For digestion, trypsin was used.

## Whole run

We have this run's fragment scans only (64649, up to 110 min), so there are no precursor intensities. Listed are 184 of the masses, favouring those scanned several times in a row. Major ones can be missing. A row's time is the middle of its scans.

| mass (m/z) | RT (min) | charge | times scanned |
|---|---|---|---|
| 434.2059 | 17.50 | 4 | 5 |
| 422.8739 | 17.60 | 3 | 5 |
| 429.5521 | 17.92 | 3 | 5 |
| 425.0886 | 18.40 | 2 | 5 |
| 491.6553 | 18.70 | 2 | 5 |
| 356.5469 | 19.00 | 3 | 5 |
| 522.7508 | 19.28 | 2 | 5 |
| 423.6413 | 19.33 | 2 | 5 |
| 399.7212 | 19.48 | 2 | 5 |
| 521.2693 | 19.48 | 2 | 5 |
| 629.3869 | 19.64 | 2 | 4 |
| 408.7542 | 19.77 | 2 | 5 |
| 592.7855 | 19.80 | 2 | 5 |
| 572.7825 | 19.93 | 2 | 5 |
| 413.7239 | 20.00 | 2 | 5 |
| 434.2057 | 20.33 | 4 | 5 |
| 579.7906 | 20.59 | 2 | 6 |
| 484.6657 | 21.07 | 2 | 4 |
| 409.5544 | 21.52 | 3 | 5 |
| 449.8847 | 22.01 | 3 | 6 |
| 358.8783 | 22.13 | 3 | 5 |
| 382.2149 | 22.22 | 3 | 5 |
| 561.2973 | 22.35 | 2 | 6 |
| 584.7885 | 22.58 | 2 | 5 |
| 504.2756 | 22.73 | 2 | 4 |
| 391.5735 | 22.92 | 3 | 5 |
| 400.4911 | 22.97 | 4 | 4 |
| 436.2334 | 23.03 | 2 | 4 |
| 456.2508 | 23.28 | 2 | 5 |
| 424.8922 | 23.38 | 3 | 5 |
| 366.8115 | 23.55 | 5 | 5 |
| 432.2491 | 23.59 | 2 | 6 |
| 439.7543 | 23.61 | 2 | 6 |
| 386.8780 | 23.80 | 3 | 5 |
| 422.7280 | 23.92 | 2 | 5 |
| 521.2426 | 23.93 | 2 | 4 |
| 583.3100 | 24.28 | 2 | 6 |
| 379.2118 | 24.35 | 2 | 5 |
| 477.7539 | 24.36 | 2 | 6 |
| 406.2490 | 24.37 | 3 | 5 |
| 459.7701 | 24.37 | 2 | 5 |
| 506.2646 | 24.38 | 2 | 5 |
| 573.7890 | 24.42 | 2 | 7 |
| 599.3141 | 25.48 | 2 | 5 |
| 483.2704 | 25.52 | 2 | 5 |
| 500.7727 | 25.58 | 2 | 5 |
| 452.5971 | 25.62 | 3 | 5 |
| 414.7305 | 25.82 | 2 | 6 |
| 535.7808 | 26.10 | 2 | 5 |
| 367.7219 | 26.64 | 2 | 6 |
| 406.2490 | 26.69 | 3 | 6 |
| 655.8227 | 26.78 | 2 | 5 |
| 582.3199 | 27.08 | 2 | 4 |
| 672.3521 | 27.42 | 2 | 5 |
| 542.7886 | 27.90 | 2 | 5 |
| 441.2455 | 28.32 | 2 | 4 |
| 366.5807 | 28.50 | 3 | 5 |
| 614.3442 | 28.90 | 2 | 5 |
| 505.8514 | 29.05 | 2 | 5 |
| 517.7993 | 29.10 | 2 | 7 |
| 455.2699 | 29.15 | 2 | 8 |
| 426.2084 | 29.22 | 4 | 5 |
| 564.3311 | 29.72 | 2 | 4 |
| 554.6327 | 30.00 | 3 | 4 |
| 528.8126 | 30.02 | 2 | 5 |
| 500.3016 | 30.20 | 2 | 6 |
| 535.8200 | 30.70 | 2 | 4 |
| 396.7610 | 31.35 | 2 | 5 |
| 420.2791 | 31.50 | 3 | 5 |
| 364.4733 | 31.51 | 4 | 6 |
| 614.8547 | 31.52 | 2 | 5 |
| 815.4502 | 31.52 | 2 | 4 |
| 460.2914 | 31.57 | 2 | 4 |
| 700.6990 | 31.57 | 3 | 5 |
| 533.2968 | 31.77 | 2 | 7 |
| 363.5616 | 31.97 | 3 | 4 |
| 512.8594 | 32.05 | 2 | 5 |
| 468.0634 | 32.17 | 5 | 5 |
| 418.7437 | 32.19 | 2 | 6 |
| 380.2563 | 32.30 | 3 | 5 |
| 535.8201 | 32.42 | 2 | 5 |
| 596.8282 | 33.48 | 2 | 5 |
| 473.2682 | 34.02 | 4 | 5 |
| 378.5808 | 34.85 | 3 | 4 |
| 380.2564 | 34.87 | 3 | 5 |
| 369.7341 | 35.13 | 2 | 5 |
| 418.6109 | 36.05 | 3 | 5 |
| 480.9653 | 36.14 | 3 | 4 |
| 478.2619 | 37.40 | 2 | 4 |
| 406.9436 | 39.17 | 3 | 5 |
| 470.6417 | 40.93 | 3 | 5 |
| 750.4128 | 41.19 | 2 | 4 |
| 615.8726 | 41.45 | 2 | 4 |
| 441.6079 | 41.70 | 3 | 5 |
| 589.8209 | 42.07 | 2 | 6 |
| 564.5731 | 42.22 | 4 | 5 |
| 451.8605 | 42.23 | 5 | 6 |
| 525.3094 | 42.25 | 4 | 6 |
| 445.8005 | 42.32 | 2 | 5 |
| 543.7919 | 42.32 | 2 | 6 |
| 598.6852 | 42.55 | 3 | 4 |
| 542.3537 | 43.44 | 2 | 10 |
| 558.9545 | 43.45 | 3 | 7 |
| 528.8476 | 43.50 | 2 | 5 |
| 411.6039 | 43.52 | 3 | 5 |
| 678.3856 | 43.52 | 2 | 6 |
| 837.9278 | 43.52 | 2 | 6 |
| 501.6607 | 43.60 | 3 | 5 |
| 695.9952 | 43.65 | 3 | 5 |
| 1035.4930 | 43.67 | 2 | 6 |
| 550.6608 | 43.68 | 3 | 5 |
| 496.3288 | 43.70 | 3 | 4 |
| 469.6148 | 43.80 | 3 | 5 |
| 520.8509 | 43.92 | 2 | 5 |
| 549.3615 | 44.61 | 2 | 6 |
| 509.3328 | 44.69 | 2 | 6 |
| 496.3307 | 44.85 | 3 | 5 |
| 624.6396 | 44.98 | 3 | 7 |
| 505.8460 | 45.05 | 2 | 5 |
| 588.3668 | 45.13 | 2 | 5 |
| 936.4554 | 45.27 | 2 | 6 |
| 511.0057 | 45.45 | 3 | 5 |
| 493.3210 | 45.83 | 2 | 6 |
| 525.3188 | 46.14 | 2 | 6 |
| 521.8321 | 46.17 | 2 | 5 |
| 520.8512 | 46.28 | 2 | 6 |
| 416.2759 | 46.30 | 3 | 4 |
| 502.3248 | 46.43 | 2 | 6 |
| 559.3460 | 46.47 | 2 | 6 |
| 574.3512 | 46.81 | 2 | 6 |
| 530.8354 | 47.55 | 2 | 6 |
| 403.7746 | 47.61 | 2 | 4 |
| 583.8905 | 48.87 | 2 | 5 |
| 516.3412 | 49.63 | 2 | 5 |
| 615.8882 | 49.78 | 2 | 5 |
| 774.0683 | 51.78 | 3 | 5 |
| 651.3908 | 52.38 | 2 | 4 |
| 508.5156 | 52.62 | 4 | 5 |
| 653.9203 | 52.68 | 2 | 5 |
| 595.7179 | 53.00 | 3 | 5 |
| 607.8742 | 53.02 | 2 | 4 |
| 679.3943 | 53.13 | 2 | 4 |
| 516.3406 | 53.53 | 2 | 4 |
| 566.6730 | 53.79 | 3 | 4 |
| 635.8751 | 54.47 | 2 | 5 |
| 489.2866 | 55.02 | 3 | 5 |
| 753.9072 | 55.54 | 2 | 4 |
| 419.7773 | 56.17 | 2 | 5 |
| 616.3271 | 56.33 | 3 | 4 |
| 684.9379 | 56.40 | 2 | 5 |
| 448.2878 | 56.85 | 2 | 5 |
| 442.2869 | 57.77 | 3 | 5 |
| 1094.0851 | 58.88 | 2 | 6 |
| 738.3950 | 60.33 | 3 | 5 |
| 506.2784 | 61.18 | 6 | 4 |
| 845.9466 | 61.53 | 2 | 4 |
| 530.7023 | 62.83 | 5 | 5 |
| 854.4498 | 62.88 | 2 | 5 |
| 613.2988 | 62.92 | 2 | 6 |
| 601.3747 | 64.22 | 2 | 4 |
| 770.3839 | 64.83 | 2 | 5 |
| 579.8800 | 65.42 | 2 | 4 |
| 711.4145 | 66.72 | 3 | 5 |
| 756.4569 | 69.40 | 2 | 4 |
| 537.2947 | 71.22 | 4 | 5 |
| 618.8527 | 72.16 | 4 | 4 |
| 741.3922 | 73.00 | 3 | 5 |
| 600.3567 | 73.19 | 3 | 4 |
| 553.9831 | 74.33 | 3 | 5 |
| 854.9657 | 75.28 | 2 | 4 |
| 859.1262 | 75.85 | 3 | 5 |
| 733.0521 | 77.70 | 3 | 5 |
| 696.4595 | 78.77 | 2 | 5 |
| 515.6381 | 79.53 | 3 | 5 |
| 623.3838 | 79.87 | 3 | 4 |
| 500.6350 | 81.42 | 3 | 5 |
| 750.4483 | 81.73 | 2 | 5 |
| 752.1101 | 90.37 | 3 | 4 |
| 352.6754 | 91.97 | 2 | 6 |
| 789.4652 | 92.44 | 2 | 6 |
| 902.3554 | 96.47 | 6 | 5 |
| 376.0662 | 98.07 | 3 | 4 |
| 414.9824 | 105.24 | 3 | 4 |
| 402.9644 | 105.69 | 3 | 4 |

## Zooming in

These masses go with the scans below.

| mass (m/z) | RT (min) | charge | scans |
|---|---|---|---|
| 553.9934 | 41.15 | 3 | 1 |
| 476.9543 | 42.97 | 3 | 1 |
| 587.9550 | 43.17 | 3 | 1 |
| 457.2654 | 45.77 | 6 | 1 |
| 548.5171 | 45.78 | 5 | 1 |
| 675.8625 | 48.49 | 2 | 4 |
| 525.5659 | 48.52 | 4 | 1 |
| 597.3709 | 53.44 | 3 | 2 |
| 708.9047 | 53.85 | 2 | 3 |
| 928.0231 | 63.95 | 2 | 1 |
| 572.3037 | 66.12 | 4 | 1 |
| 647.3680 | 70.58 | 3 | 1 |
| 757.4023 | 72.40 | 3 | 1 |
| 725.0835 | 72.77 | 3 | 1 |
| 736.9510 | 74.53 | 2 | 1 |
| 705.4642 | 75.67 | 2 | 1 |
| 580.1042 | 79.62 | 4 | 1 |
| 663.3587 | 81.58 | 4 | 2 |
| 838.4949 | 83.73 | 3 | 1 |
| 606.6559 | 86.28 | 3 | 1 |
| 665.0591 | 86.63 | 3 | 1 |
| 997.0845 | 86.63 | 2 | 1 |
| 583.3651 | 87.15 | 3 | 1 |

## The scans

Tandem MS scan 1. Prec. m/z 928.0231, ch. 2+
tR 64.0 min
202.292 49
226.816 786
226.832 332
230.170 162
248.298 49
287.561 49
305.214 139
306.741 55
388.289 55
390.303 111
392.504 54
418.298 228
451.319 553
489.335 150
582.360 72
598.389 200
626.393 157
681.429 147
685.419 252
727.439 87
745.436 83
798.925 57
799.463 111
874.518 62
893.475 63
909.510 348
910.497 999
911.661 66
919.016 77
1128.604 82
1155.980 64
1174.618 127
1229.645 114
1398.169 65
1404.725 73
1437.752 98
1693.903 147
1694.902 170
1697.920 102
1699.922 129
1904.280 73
Leading candidate: (tmtpro)-IAHTFANDVMK(tmtpro)
Match confidence: 99%
Matched peaks: 910.497 (y5), 451.319 (y1), 418.298 (b1), 626.393 (b3), 489.335 (b2), 681.429 (y3), 305.214 (whole tag), 1174.618 (b8), 1229.645 (y8), 390.303 (a1), 1437.752 (y10), 727.439 (b4), 1128.604 (y7), 919.016 (prec-H2O^2), 1404.725 (b10), 582.360 (y2), 893.475 (y5-NH3), 874.518 (b5)

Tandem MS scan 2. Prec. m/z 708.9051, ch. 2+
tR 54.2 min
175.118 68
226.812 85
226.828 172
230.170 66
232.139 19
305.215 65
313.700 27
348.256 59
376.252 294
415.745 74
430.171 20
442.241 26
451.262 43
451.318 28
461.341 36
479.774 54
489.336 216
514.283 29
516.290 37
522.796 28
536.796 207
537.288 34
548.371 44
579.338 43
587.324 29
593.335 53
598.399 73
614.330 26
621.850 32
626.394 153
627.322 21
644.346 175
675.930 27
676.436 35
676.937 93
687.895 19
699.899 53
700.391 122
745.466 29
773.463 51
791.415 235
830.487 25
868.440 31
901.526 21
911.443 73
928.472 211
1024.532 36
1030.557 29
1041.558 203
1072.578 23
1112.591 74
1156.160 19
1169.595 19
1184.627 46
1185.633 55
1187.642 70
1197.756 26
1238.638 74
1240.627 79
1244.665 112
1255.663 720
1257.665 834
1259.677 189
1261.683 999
Leading candidate: (tmtpro)-ALHFGAGNIGR
Match confidence: 99%
Matched peaks: 376.252 (b1), 791.415 (y8), 489.336 (b2), 928.472 (y9), 536.796 (b8^2), 1041.558 (y10), 644.346 (y7), 626.394 (b3), 700.391 (prec-NH3^2), 415.745 (b5^2), 911.443 (y9-NH3), 598.399 (a3), 175.118 (y1), 305.215 (whole tag), 348.256 (a1), 479.774 (b7^2), 593.335 (b9^2), 699.899 (prec-H2O^2), 773.463 (b4), 451.262 (b6^2), 516.290 (y5), 461.341 (a2), 1024.532 (y10-NH3), 621.850 (b10^2), 745.466 (a4), 587.324 (y6), 442.241 (y4-NH3), 830.487 (b5), 1072.578 (b8), 901.526 (b6), 627.322 (y7-NH3), 232.139 (y2)

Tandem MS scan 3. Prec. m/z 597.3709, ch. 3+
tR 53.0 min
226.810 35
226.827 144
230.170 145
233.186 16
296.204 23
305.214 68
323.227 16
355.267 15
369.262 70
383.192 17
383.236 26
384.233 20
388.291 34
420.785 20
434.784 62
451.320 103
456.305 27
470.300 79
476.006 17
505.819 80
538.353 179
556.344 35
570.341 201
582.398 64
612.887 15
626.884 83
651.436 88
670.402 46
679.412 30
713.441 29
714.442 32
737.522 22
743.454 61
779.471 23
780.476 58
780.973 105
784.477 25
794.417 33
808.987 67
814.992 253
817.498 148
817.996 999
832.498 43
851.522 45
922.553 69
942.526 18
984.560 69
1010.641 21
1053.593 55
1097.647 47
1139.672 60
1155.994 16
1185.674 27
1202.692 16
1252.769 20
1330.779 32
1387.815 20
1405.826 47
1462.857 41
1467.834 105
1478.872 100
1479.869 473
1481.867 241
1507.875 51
Leading candidate: (tmtpro)-K(tmtpro)MAAEISK(tmtpro)
Match confidence: 99%
Matched peaks: 570.341 (b5^2), 538.353 (y2), 451.320 (y1), 651.436 (y3), 626.884 (b6^2), 505.819 (b4^2), 470.300 (b3^2), 369.262 (b1^2), 922.553 (y6), 305.214 (whole tag), 434.784 (b2^2), 1139.672 (b5), 780.476 (y4), 1053.593 (y7), 670.402 (b7^2), 851.522 (y5), 737.522 (b1), 1010.641 (b4), 1252.769 (b6)

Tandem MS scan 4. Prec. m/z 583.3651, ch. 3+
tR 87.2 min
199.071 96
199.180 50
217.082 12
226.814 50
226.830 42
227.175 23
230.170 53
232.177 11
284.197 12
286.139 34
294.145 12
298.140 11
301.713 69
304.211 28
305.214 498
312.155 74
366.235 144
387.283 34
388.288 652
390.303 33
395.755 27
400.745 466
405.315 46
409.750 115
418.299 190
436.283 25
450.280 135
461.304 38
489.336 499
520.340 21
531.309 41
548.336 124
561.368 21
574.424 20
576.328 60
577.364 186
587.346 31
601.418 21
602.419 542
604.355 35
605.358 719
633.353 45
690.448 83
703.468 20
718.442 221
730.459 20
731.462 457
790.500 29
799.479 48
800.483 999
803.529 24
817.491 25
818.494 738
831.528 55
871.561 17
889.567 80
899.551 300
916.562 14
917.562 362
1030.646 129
Leading candidate: (tmtpro)-IALESVLLGD(-h2o)K(tmtpro)
Match confidence: 90%
Matched peaks: 800.483 (b5-H2O), 818.494 (b5), 605.358 (y3), 602.419 (b3), 489.336 (b2), 305.214 (whole tag), 731.462 (b4), 917.562 (b6), 899.551 (b6-H2O), 718.442 (y4), 418.299 (b1), 577.364 (prec-H2O^3), 1030.646 (b7), 548.336 (y2), 199.071 (int(ES-H2O)), 889.567 (a6), 831.528 (y5), 199.180 (int(LL-CO)), 531.309 (y2-NH3), 390.303 (a1), 587.346 (y3-H2O), 790.500 (a5), 227.175 (int(LL)), 703.468 (a4), 574.424 (a3), 284.197 (int(LLG)), 217.082 (int(ES))

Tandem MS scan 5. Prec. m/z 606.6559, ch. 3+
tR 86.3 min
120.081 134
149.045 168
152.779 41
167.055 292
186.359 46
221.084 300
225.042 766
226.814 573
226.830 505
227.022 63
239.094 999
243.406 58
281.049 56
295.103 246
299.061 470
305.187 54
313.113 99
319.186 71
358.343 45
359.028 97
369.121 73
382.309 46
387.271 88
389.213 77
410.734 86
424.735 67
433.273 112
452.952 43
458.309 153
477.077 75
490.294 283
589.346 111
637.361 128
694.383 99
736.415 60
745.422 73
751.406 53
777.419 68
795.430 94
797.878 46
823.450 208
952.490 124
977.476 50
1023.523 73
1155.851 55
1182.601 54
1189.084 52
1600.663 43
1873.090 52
Leading candidate: (tmtpro)-QGFGTAESFMALVR
Match confidence: 99%
Matched peaks: 490.294 (b2), 823.450 (y7), 458.309 (y4), 120.081 (imm(F)), 637.361 (b3), 952.490 (y8), 433.273 (b1), 589.346 (y5), 694.383 (b4), 795.430 (b5), 387.271 (y3), 1023.523 (y9), 777.419 (b5-H2O), 736.415 (y6)

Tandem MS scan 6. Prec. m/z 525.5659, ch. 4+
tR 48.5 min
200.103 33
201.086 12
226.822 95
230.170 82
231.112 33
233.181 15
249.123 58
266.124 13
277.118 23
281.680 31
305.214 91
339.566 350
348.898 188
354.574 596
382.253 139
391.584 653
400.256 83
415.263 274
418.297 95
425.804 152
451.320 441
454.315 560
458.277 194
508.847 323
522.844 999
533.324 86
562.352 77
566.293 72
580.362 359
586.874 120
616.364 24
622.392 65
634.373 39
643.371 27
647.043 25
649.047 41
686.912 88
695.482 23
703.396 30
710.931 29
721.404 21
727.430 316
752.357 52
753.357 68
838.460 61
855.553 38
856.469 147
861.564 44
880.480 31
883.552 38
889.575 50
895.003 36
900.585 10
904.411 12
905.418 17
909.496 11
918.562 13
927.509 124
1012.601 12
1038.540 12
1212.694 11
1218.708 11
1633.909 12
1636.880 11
Leading candidate: (tmtpro)-LK(tmtpro)GHQAEFEK(tmtpro)
Match confidence: 99%
Matched peaks: 522.844 (b4^2), 391.584 (b5^3), 454.315 (b3^2), 451.320 (y1), 580.362 (y2), 727.430 (y3), 415.263 (b6^3), 458.277 (b7^3), 348.898 (b4^3), 425.804 (b2^2), 856.469 (y4), 927.509 (y5), 586.874 (b5^2), 418.297 (b1), 305.214 (whole tag), 686.912 (b7^2), 562.352 (y2-H2O), 622.392 (b6^2), 838.460 (y4-H2O), 249.123 (int(EF-CO)), 200.103 (int(QA)), 281.680 (y2-H2O^2), 277.118 (int(EF)), 266.124 (int(HQ)), 1038.540 (y6-NH3), 201.086 (int(AE)), 909.496 (y5-H2O)
Likely interfering peptide: (tmtpro)-IDTSTGEYVER (3+), giving 533.324 (b2), 566.293 (y4), 634.373 (b3), 721.404 (b4), 752.357 (y6)

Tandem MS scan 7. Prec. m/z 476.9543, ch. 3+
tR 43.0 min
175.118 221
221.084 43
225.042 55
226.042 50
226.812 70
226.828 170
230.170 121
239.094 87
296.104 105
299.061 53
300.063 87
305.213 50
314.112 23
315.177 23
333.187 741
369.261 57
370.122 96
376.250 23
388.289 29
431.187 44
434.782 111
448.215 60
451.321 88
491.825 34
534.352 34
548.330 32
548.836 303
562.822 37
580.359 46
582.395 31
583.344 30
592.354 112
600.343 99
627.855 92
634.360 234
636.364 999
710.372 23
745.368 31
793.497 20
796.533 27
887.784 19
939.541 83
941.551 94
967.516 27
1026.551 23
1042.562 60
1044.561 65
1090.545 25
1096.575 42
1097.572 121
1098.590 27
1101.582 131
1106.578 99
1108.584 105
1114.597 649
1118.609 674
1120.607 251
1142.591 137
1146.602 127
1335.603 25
Leading candidate: (tmtpro)-K(tmtpro)MLDSAR
Match confidence: 98%
Matched peaks: 333.187 (y3), 548.836 (b4^2), 175.118 (y1), 592.354 (b5^2), 434.782 (b2^2), 448.215 (y4), 369.261 (b1^2), 305.213 (whole tag), 431.187 (y4-NH3), 583.344 (b5-H2O^2), 315.177 (y3-H2O)

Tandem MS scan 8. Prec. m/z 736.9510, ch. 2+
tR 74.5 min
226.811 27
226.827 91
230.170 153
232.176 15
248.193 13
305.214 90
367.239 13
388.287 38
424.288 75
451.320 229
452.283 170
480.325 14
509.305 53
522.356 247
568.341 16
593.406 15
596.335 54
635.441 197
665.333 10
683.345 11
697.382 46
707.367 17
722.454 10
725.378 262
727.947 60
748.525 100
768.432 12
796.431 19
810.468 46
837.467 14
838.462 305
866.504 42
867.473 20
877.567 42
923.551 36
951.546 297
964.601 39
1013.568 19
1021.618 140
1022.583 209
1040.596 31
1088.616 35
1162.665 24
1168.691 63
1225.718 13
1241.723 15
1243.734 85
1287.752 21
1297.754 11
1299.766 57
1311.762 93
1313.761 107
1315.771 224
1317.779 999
Leading candidate: (tmtpro)-FGSELLAK(tmtpro)
Match confidence: 99%
Matched peaks: 838.462 (b5), 951.546 (b6), 725.378 (b4), 522.356 (y2), 451.320 (y1), 1022.583 (b7), 635.441 (y3), 452.283 (b1), 1021.618 (y7), 748.525 (y4), 305.214 (whole tag), 424.288 (a1), 727.947 (prec-H2O^2), 596.335 (b3), 509.305 (b2), 697.382 (a4), 810.468 (a5), 877.567 (y5), 964.601 (y6), 923.551 (a6), 707.367 (b4-H2O), 568.341 (a3)

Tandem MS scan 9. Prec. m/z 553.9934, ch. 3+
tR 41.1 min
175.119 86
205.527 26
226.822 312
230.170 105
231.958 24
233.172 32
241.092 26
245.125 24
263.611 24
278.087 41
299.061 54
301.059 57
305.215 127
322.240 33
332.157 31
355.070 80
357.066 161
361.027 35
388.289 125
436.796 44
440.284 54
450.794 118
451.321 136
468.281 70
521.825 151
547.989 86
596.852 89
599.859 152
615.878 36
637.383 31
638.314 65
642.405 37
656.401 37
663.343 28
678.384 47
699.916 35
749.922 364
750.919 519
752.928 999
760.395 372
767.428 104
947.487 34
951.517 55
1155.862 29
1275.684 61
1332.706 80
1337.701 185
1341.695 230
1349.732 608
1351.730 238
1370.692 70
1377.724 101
Leading candidate: (tmtpro)-YK(tmtpro)PGSGISSR
Match confidence: 99%
Matched peaks: 760.395 (y8), 599.859 (b6^2), 305.215 (whole tag), 450.794 (b2^2), 596.852 (y9^2), 175.119 (y1), 547.989 (prec-H2O^3), 468.281 (b1), 440.284 (a1), 656.401 (b7^2), 699.916 (b8^2), 332.157 (y3-NH3), 663.343 (y7), 245.125 (y2-NH3)

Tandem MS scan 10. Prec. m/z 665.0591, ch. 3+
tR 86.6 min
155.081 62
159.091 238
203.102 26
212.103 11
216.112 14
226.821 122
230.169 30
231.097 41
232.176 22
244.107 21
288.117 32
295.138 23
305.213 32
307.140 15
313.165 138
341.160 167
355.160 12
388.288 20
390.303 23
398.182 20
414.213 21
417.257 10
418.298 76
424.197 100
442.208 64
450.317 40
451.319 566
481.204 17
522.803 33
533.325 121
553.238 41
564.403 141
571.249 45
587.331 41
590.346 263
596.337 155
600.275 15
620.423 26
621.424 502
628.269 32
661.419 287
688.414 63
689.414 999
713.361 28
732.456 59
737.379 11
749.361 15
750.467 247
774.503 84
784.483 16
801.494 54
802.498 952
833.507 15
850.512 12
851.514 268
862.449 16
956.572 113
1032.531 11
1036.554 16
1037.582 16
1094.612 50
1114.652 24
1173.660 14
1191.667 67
Leading candidate: (tmtpro)-LDGVIPGWTEGLK(tmtpro)
Match confidence: 99%
Matched peaks: 689.414 (b4), 802.498 (b5), 451.319 (y1), 621.424 (y3), 661.419 (a4), 851.514 (y5), 590.346 (b3), 750.467 (y4), 159.091 (imm(W)), 341.160 (int(PGW)), 596.337 (y8^2), 564.403 (y2), 533.325 (b2), 956.572 (b7), 774.503 (a5), 418.298 (b1), 1191.667 (y8), 442.208 (int(PGWT)), 155.081 (int(PG)), 732.456 (y4-H2O), 1094.612 (y7), 571.249 (int(PGWTE)), 231.097 (int(TE)), 587.331 (y8-H2O^2), 288.117 (int(TEG)), 305.213 (whole tag), 628.269 (int(PGWTEG)), 203.102 (int(TE-CO)), 390.303 (a1), 244.107 (int(GW)), 784.483 (b5-H2O), 833.507 (y5-H2O), 216.112 (int(GW-CO)), 1173.660 (y8-H2O), 417.257 (y5-H2O^2)

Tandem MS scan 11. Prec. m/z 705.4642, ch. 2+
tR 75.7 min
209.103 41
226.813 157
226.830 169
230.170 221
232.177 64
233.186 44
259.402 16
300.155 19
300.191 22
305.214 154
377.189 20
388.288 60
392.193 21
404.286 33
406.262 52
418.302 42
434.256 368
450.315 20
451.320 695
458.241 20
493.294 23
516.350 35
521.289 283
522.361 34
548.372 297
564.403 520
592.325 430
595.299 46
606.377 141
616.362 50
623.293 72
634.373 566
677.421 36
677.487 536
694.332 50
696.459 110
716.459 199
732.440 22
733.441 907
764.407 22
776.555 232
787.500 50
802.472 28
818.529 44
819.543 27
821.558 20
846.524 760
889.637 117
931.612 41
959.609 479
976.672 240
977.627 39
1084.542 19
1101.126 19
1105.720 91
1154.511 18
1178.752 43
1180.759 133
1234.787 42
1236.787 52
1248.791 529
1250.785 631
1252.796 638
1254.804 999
Leading candidate: (tmtpro)-ESLVLLK(tmtpro)
Match confidence: 99%
Matched peaks: 733.441 (b4), 846.524 (b5), 451.320 (y1), 634.373 (b3), 677.487 (y3), 564.403 (y2), 959.609 (b6), 434.256 (b1), 521.289 (b2), 976.672 (y6), 776.555 (y4), 305.214 (whole tag), 606.377 (a3), 889.637 (y5), 696.459 (prec-H2O^2), 406.262 (a1), 616.362 (b3-H2O), 818.529 (a5), 931.612 (a6), 493.294 (a2), 300.191 (int(SLV))

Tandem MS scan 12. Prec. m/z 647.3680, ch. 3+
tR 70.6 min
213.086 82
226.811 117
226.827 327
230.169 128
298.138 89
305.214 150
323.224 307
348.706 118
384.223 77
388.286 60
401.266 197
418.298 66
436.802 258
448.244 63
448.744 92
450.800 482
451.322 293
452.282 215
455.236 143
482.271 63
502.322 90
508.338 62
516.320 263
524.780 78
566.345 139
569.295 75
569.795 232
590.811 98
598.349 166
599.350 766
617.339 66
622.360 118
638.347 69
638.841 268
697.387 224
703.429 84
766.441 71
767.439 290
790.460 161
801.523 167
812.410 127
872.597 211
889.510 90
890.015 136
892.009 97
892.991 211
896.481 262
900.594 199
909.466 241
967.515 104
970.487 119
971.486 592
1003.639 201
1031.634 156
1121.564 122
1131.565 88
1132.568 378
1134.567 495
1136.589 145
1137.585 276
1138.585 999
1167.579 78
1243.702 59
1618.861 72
Leading candidate: (tmtpro)-RGVLAVMPDMDK(tmtpro)
Match confidence: 99%
Matched peaks: 450.800 (b6^2), 451.322 (y1), 516.320 (b7^2), 909.466 (y5), 697.387 (y3), 872.597 (a6), 1003.639 (a7), 900.594 (b6), 401.266 (b5^2), 801.523 (b5), 1031.634 (b7), 305.214 (whole tag), 455.236 (y5^2), 566.345 (y2), 812.410 (y4), 1121.564 (y7-H2O), 622.360 (b9^2), 1243.702 (b9)

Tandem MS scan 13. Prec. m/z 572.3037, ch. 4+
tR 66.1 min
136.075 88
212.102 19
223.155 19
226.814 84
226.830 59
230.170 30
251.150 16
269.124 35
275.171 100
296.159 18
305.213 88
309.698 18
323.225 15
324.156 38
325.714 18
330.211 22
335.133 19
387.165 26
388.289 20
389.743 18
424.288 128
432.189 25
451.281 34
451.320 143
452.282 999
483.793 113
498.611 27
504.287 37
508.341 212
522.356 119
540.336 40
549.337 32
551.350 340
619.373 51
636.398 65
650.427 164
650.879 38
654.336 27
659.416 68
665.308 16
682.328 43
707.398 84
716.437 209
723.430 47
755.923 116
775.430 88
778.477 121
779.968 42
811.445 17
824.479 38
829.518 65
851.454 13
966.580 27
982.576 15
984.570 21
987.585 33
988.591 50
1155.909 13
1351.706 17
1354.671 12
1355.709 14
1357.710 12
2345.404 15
Leading candidate: (tmtpro)-FVVQYATDSM(ox)TSQGK(tmtpro)
Match confidence: 99%
Matched peaks: 452.282 (b1), 551.350 (b2), 508.341 (y2), 451.320 (y1), 424.288 (a1), 778.477 (b4), 305.213 (whole tag), 136.075 (imm(Y)), 636.398 (y3), 619.373 (y3-NH3), 723.430 (y4), 824.479 (y5)
Likely interfering peptide: (tmtpro)-FPPEPNGYLHLGHAK(tmtpro) (4+), giving 522.356 (y2), 549.337 (b2), 659.416 (y3), 716.437 (y4), 775.430 (b4), 829.518 (y5), 966.580 (y6)

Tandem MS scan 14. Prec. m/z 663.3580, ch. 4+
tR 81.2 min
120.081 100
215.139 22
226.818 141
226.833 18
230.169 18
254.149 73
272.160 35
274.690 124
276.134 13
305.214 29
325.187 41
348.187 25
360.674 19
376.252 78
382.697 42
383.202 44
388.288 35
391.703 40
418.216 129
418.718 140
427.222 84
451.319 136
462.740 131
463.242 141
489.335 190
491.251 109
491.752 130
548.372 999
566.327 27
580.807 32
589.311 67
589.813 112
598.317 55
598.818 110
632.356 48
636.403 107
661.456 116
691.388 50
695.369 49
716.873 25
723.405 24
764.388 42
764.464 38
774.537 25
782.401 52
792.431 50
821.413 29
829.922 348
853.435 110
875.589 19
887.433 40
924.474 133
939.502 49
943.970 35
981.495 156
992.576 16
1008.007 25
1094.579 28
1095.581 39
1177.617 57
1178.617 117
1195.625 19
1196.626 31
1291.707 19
Leading candidate: (tmtpro)-ALFQLDPERAHEFTFQQLR
Match confidence: 99%
Matched peaks: 829.922 (y13^2), 489.335 (b2), 636.403 (b3), 120.081 (imm(F)), 376.252 (b1), 691.388 (y5), 792.431 (y6), 939.502 (y7), 383.202 (int(PER)), 887.433 (y14^2), 764.464 (b4), 943.970 (y15^2), 305.214 (whole tag), 821.413 (y13-NH3^2), 1008.007 (y16^2), 716.873 (y11^2), 723.405 (b10^2), 992.576 (b6)

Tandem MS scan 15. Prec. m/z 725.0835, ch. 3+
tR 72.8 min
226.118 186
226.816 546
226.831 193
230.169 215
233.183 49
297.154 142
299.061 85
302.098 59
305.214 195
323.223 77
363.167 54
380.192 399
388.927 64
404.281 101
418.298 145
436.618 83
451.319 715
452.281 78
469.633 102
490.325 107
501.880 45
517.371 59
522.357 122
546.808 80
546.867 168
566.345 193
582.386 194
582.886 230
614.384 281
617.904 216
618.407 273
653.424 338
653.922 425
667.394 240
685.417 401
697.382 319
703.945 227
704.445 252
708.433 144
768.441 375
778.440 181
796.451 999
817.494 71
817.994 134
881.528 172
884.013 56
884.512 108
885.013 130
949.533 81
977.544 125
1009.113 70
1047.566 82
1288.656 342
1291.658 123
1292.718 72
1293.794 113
Leading candidate: (tmtpro)-FGTSVPQATVLTTDK(tmtpro)
Match confidence: 99%
Matched peaks: 796.451 (b5), 451.319 (y1), 768.441 (y4), 697.382 (b4), 667.394 (y3), 305.214 (whole tag), 566.345 (y2), 778.440 (b5-H2O), 881.528 (y5), 297.154 (int(PQA)), 452.281 (b1), 1292.718 (b10)

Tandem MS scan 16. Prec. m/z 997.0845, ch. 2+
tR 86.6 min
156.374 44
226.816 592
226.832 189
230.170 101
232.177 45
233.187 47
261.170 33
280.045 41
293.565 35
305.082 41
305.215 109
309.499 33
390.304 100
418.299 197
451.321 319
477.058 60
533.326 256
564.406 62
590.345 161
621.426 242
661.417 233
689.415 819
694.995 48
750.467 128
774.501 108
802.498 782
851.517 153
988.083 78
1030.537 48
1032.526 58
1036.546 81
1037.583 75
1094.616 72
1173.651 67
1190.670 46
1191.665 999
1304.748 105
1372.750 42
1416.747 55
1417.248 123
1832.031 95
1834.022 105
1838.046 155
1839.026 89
The same neutral mass as scan 10, at another charge and at about the same time. Recurring here: scan 10's b5, y1, y2, y3, y4, y5, y7 and y8.
Leading candidate: (tmtpro)-LDGVIPGWTEGLK(tmtpro)
Match confidence: 99%
Matched peaks: 1191.665 (y8), 689.415 (b4), 802.498 (b5), 451.321 (y1), 533.326 (b2), 621.426 (y3), 661.417 (a4), 418.299 (b1), 590.345 (b3), 851.517 (y5), 750.467 (y4), 305.215 (whole tag), 774.501 (a5), 1304.748 (y9), 390.304 (a1), 988.083 (prec-H2O^2), 1037.583 (y6), 1094.616 (y7), 1173.651 (y8-H2O), 564.406 (y2), 1372.750 (b10)

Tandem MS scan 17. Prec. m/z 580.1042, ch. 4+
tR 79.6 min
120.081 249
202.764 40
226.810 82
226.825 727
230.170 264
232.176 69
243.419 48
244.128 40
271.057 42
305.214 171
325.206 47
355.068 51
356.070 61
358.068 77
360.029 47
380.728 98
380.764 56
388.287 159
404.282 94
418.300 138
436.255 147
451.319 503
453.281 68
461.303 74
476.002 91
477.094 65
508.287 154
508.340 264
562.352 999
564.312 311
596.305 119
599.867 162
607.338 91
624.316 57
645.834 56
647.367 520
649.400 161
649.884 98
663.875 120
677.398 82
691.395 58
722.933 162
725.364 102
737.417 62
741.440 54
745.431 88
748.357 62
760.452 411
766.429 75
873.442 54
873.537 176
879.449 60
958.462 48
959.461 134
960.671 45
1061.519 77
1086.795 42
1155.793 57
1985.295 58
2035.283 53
Leading candidate: (tmtpro)-VENLLFVK(tmtpro)EEGK(tmtpro)
Match confidence: 99%
Matched peaks: 647.367 (b3), 451.319 (y1), 760.452 (b4), 508.340 (y2), 120.081 (imm(F)), 873.537 (b5), 305.214 (whole tag), 599.867 (y5^2), 722.933 (y7^2), 649.400 (y6^2), 404.282 (b1), 766.429 (y4), 691.395 (int(K(tmtpro)EE))

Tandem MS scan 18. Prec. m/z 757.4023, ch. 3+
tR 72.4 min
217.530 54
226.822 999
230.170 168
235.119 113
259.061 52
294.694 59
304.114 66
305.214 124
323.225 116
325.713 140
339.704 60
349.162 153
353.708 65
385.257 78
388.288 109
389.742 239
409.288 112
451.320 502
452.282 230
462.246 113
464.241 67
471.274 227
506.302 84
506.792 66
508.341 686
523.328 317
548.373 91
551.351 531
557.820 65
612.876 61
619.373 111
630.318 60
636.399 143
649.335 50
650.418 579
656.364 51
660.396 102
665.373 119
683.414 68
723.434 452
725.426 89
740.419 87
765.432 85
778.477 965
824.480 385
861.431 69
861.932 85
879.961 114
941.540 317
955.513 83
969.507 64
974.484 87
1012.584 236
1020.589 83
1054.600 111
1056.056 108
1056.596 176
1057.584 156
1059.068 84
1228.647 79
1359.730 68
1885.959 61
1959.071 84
Against scan 13, the neutral mass is about 16.00 Da lighter. The peaks in common include that scan's b1, b2, b4, y1, y2, y3, y4 and y5.
Leading candidate: (tmtpro)-FVVQYATDSMTSQGK(tmtpro)
Match confidence: 99%
Matched peaks: 778.477 (b4), 508.341 (y2), 650.418 (b3), 551.351 (b2), 451.320 (y1), 723.434 (y4), 824.480 (y5), 941.540 (b5), 1012.584 (b6), 452.282 (b1), 636.399 (y3), 305.214 (whole tag), 619.373 (y3-NH3), 955.513 (y6), 1228.647 (b8), 304.114 (int(TDS)), 353.708 (y4-NH3^2)

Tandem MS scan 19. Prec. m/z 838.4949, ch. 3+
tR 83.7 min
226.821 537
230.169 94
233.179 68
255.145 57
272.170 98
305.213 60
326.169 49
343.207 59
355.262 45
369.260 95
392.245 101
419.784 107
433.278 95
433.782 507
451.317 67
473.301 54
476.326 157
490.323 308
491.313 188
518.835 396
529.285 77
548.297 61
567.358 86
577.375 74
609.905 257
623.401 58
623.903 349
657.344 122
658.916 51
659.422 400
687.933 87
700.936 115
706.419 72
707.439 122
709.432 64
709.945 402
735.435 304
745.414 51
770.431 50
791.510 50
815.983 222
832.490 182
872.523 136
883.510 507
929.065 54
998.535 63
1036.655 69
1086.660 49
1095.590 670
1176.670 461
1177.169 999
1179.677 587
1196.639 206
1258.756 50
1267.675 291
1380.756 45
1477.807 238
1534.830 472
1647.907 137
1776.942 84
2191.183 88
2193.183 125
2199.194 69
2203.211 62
Leading candidate: (tmtpro)-K(tmtpro)EIGPIATPDLIQWAPR
Match confidence: 99%
Matched peaks: 1095.590 (y9), 883.510 (y7), 433.782 (b2^2), 1534.830 (y14), 709.945 (b8^2), 659.422 (b7^2), 518.835 (b4^2), 623.903 (b6^2), 490.323 (b3^2), 1267.675 (y11), 1477.807 (y13), 815.983 (b10^2), 1196.639 (y10), 832.490 (prec-H2O^3), 1647.907 (y15), 872.523 (b11^2), 657.344 (y5), 700.936 (b8-H2O^2), 272.170 (y2), 369.260 (b1^2), 567.358 (b5^2), 1776.942 (y16), 529.285 (y4), 1036.655 (b4), 998.535 (y8), 548.297 (y9^2), 305.213 (whole tag), 343.207 (y3), 255.145 (y2-NH3), 929.065 (b12^2), 770.431 (y6), 326.169 (int(PDL)), 1380.756 (y12)

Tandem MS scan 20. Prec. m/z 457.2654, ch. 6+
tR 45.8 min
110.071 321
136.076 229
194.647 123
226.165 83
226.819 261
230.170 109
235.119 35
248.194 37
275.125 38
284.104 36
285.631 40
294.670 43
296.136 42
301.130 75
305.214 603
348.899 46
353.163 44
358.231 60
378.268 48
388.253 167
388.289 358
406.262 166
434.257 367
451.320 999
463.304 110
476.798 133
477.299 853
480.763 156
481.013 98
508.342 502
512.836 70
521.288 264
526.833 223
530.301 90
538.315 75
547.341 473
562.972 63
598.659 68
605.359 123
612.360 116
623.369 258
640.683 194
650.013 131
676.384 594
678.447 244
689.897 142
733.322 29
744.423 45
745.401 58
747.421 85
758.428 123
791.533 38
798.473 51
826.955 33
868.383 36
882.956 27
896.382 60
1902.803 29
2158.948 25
Leading candidate: (tmtpro)-TDK(tmtpro)VYYHHTGHIGGIK(tmtpro)
Match confidence: 98%
Matched peaks: 451.320 (y1), 477.299 (b3^2), 305.214 (whole tag), 110.071 (imm(H)), 521.288 (b2), 678.447 (y4), 136.076 (imm(Y)), 526.833 (b4^2), 406.262 (b1), 689.897 (b6^2), 650.013 (b11^3), 758.428 (b7^2), 612.360 (y9^2), 226.165 (y1^2), 301.130 (int(YH)), 562.972 (y12^3), 378.268 (a1), 296.136 (int(HTG)), 275.125 (int(HH)), 791.533 (y5), 826.955 (b8^2)

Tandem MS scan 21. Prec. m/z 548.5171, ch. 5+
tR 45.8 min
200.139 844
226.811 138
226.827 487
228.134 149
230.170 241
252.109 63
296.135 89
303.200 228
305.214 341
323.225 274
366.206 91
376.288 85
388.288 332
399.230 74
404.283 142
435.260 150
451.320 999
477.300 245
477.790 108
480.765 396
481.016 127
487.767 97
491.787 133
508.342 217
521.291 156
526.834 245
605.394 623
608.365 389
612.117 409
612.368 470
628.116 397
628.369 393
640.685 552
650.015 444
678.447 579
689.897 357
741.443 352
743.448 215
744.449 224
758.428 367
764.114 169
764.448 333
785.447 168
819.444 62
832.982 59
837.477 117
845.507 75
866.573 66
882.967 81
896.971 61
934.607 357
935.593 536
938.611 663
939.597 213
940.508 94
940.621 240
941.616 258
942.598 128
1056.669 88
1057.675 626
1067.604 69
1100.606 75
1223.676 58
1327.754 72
Same neutral mass as scan 20, in a different charge state and at about the same time. The peaks in common include that scan's b3^2, b4^2, b6^2, b7^2, b11^3, y1, y4 and y9^2.
Leading candidate: (tmtpro)-TDK(tmtpro)VYYHHTGHIGGIK(tmtpro)
Match confidence: 99%
Matched peaks: 451.320 (y1), 678.447 (y4), 612.368 (y9^2), 650.015 (b11^3), 608.365 (b5^2), 758.428 (b7^2), 689.897 (b6^2), 305.214 (whole tag), 477.300 (b3^2), 526.834 (b4^2), 521.291 (b2), 228.134 (int(IGG)), 296.135 (int(HTG))

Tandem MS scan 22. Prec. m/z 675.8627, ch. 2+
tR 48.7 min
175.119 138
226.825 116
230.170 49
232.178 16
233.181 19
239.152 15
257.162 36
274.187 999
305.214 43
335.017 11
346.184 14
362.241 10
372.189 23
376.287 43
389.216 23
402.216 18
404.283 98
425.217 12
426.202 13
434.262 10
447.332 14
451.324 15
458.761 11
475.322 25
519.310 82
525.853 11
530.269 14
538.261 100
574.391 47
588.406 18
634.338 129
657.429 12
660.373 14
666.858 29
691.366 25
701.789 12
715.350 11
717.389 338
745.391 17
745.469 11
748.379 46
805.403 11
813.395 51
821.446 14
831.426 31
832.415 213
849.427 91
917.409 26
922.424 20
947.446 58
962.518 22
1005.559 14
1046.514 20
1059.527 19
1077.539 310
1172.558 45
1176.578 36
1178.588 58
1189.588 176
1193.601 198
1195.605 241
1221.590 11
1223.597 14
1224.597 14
Leading candidate: (tmtpro)-VDDGGTLDVR
Match confidence: 99%
Matched peaks: 274.187 (y2), 717.389 (y7), 1077.539 (b8), 832.415 (y8), 175.119 (y1), 634.338 (b3), 404.283 (b1), 849.427 (b6), 519.310 (b2), 947.446 (y9), 748.379 (b5), 305.214 (whole tag), 376.287 (a1), 257.162 (y2-NH3), 666.858 (prec-H2O^2), 372.189 (y3-NH3), 389.216 (y3), 962.518 (b7), 1059.527 (b8-H2O), 660.373 (y6)

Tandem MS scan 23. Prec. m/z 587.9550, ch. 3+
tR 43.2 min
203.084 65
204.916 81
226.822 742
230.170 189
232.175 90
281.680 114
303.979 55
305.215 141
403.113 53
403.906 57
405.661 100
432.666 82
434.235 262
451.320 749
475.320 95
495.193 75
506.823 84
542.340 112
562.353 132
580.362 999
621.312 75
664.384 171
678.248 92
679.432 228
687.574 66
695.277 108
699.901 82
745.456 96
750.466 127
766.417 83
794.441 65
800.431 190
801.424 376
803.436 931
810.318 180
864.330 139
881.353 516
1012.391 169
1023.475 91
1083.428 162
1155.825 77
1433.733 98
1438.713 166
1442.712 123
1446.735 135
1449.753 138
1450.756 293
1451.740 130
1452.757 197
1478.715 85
Leading candidate: WEHNQDAMAVEK(tmtpro)
Match confidence: 99%
Matched peaks: 580.362 (y2), 451.320 (y1), 881.353 (b7), 679.432 (y3), 810.318 (b6), 1012.391 (b8), 1083.428 (b9), 305.215 (whole tag), 864.330 (b7-NH3), 1446.735 (y10), 562.353 (y2-H2O), 750.466 (y4), 281.680 (y2-H2O^2), 405.661 (b6^2), 432.666 (b7-NH3^2), 495.193 (int(HNQD)), 203.084 (int(AM))

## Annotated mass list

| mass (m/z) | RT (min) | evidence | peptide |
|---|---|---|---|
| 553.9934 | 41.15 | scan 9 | (tmtpro)-YK(tmtpro)PGSGISSR |
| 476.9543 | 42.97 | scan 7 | (tmtpro)-K(tmtpro)MLDSAR |
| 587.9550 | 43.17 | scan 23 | WEHNQDAMAVEK(tmtpro) |
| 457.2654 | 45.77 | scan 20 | (tmtpro)-TDK(tmtpro)VYYHHTGHIGGIK(tmtpro) |
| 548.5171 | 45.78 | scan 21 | (tmtpro)-TDK(tmtpro)VYYHHTGHIGGIK(tmtpro) |
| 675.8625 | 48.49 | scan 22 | (tmtpro)-VDDGGTLDVR |
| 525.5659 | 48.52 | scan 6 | (tmtpro)-LK(tmtpro)GHQAEFEK(tmtpro) |
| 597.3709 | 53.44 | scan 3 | (tmtpro)-K(tmtpro)MAAEISK(tmtpro) |
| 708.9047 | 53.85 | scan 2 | (tmtpro)-ALHFGAGNIGR |
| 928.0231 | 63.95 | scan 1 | (tmtpro)-IAHTFANDVMK(tmtpro) |
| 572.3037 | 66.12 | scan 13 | (tmtpro)-FVVQYATDSM(ox)TSQGK(tmtpro) |
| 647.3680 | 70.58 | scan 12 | (tmtpro)-RGVLAVMPDMDK(tmtpro) |
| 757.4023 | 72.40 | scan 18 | (tmtpro)-FVVQYATDSMTSQGK(tmtpro) |
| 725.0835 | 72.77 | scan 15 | (tmtpro)-FGTSVPQATVLTTDK(tmtpro) |
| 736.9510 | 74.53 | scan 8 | (tmtpro)-FGSELLAK(tmtpro) |
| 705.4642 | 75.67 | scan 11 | (tmtpro)-ESLVLLK(tmtpro) |
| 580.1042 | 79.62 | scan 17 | (tmtpro)-VENLLFVK(tmtpro)EEGK(tmtpro) |
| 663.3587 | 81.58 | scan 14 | (tmtpro)-ALFQLDPERAHEFTFQQLR |
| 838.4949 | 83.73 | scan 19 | (tmtpro)-K(tmtpro)EIGPIATPDLIQWAPR |
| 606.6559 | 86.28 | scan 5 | (tmtpro)-QGFGTAESFMALVR |
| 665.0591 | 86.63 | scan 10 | (tmtpro)-LDGVIPGWTEGLK(tmtpro) |
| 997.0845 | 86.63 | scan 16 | (tmtpro)-LDGVIPGWTEGLK(tmtpro) |
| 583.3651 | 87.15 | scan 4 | (tmtpro)-IALESVLLGD(-h2o)K(tmtpro) |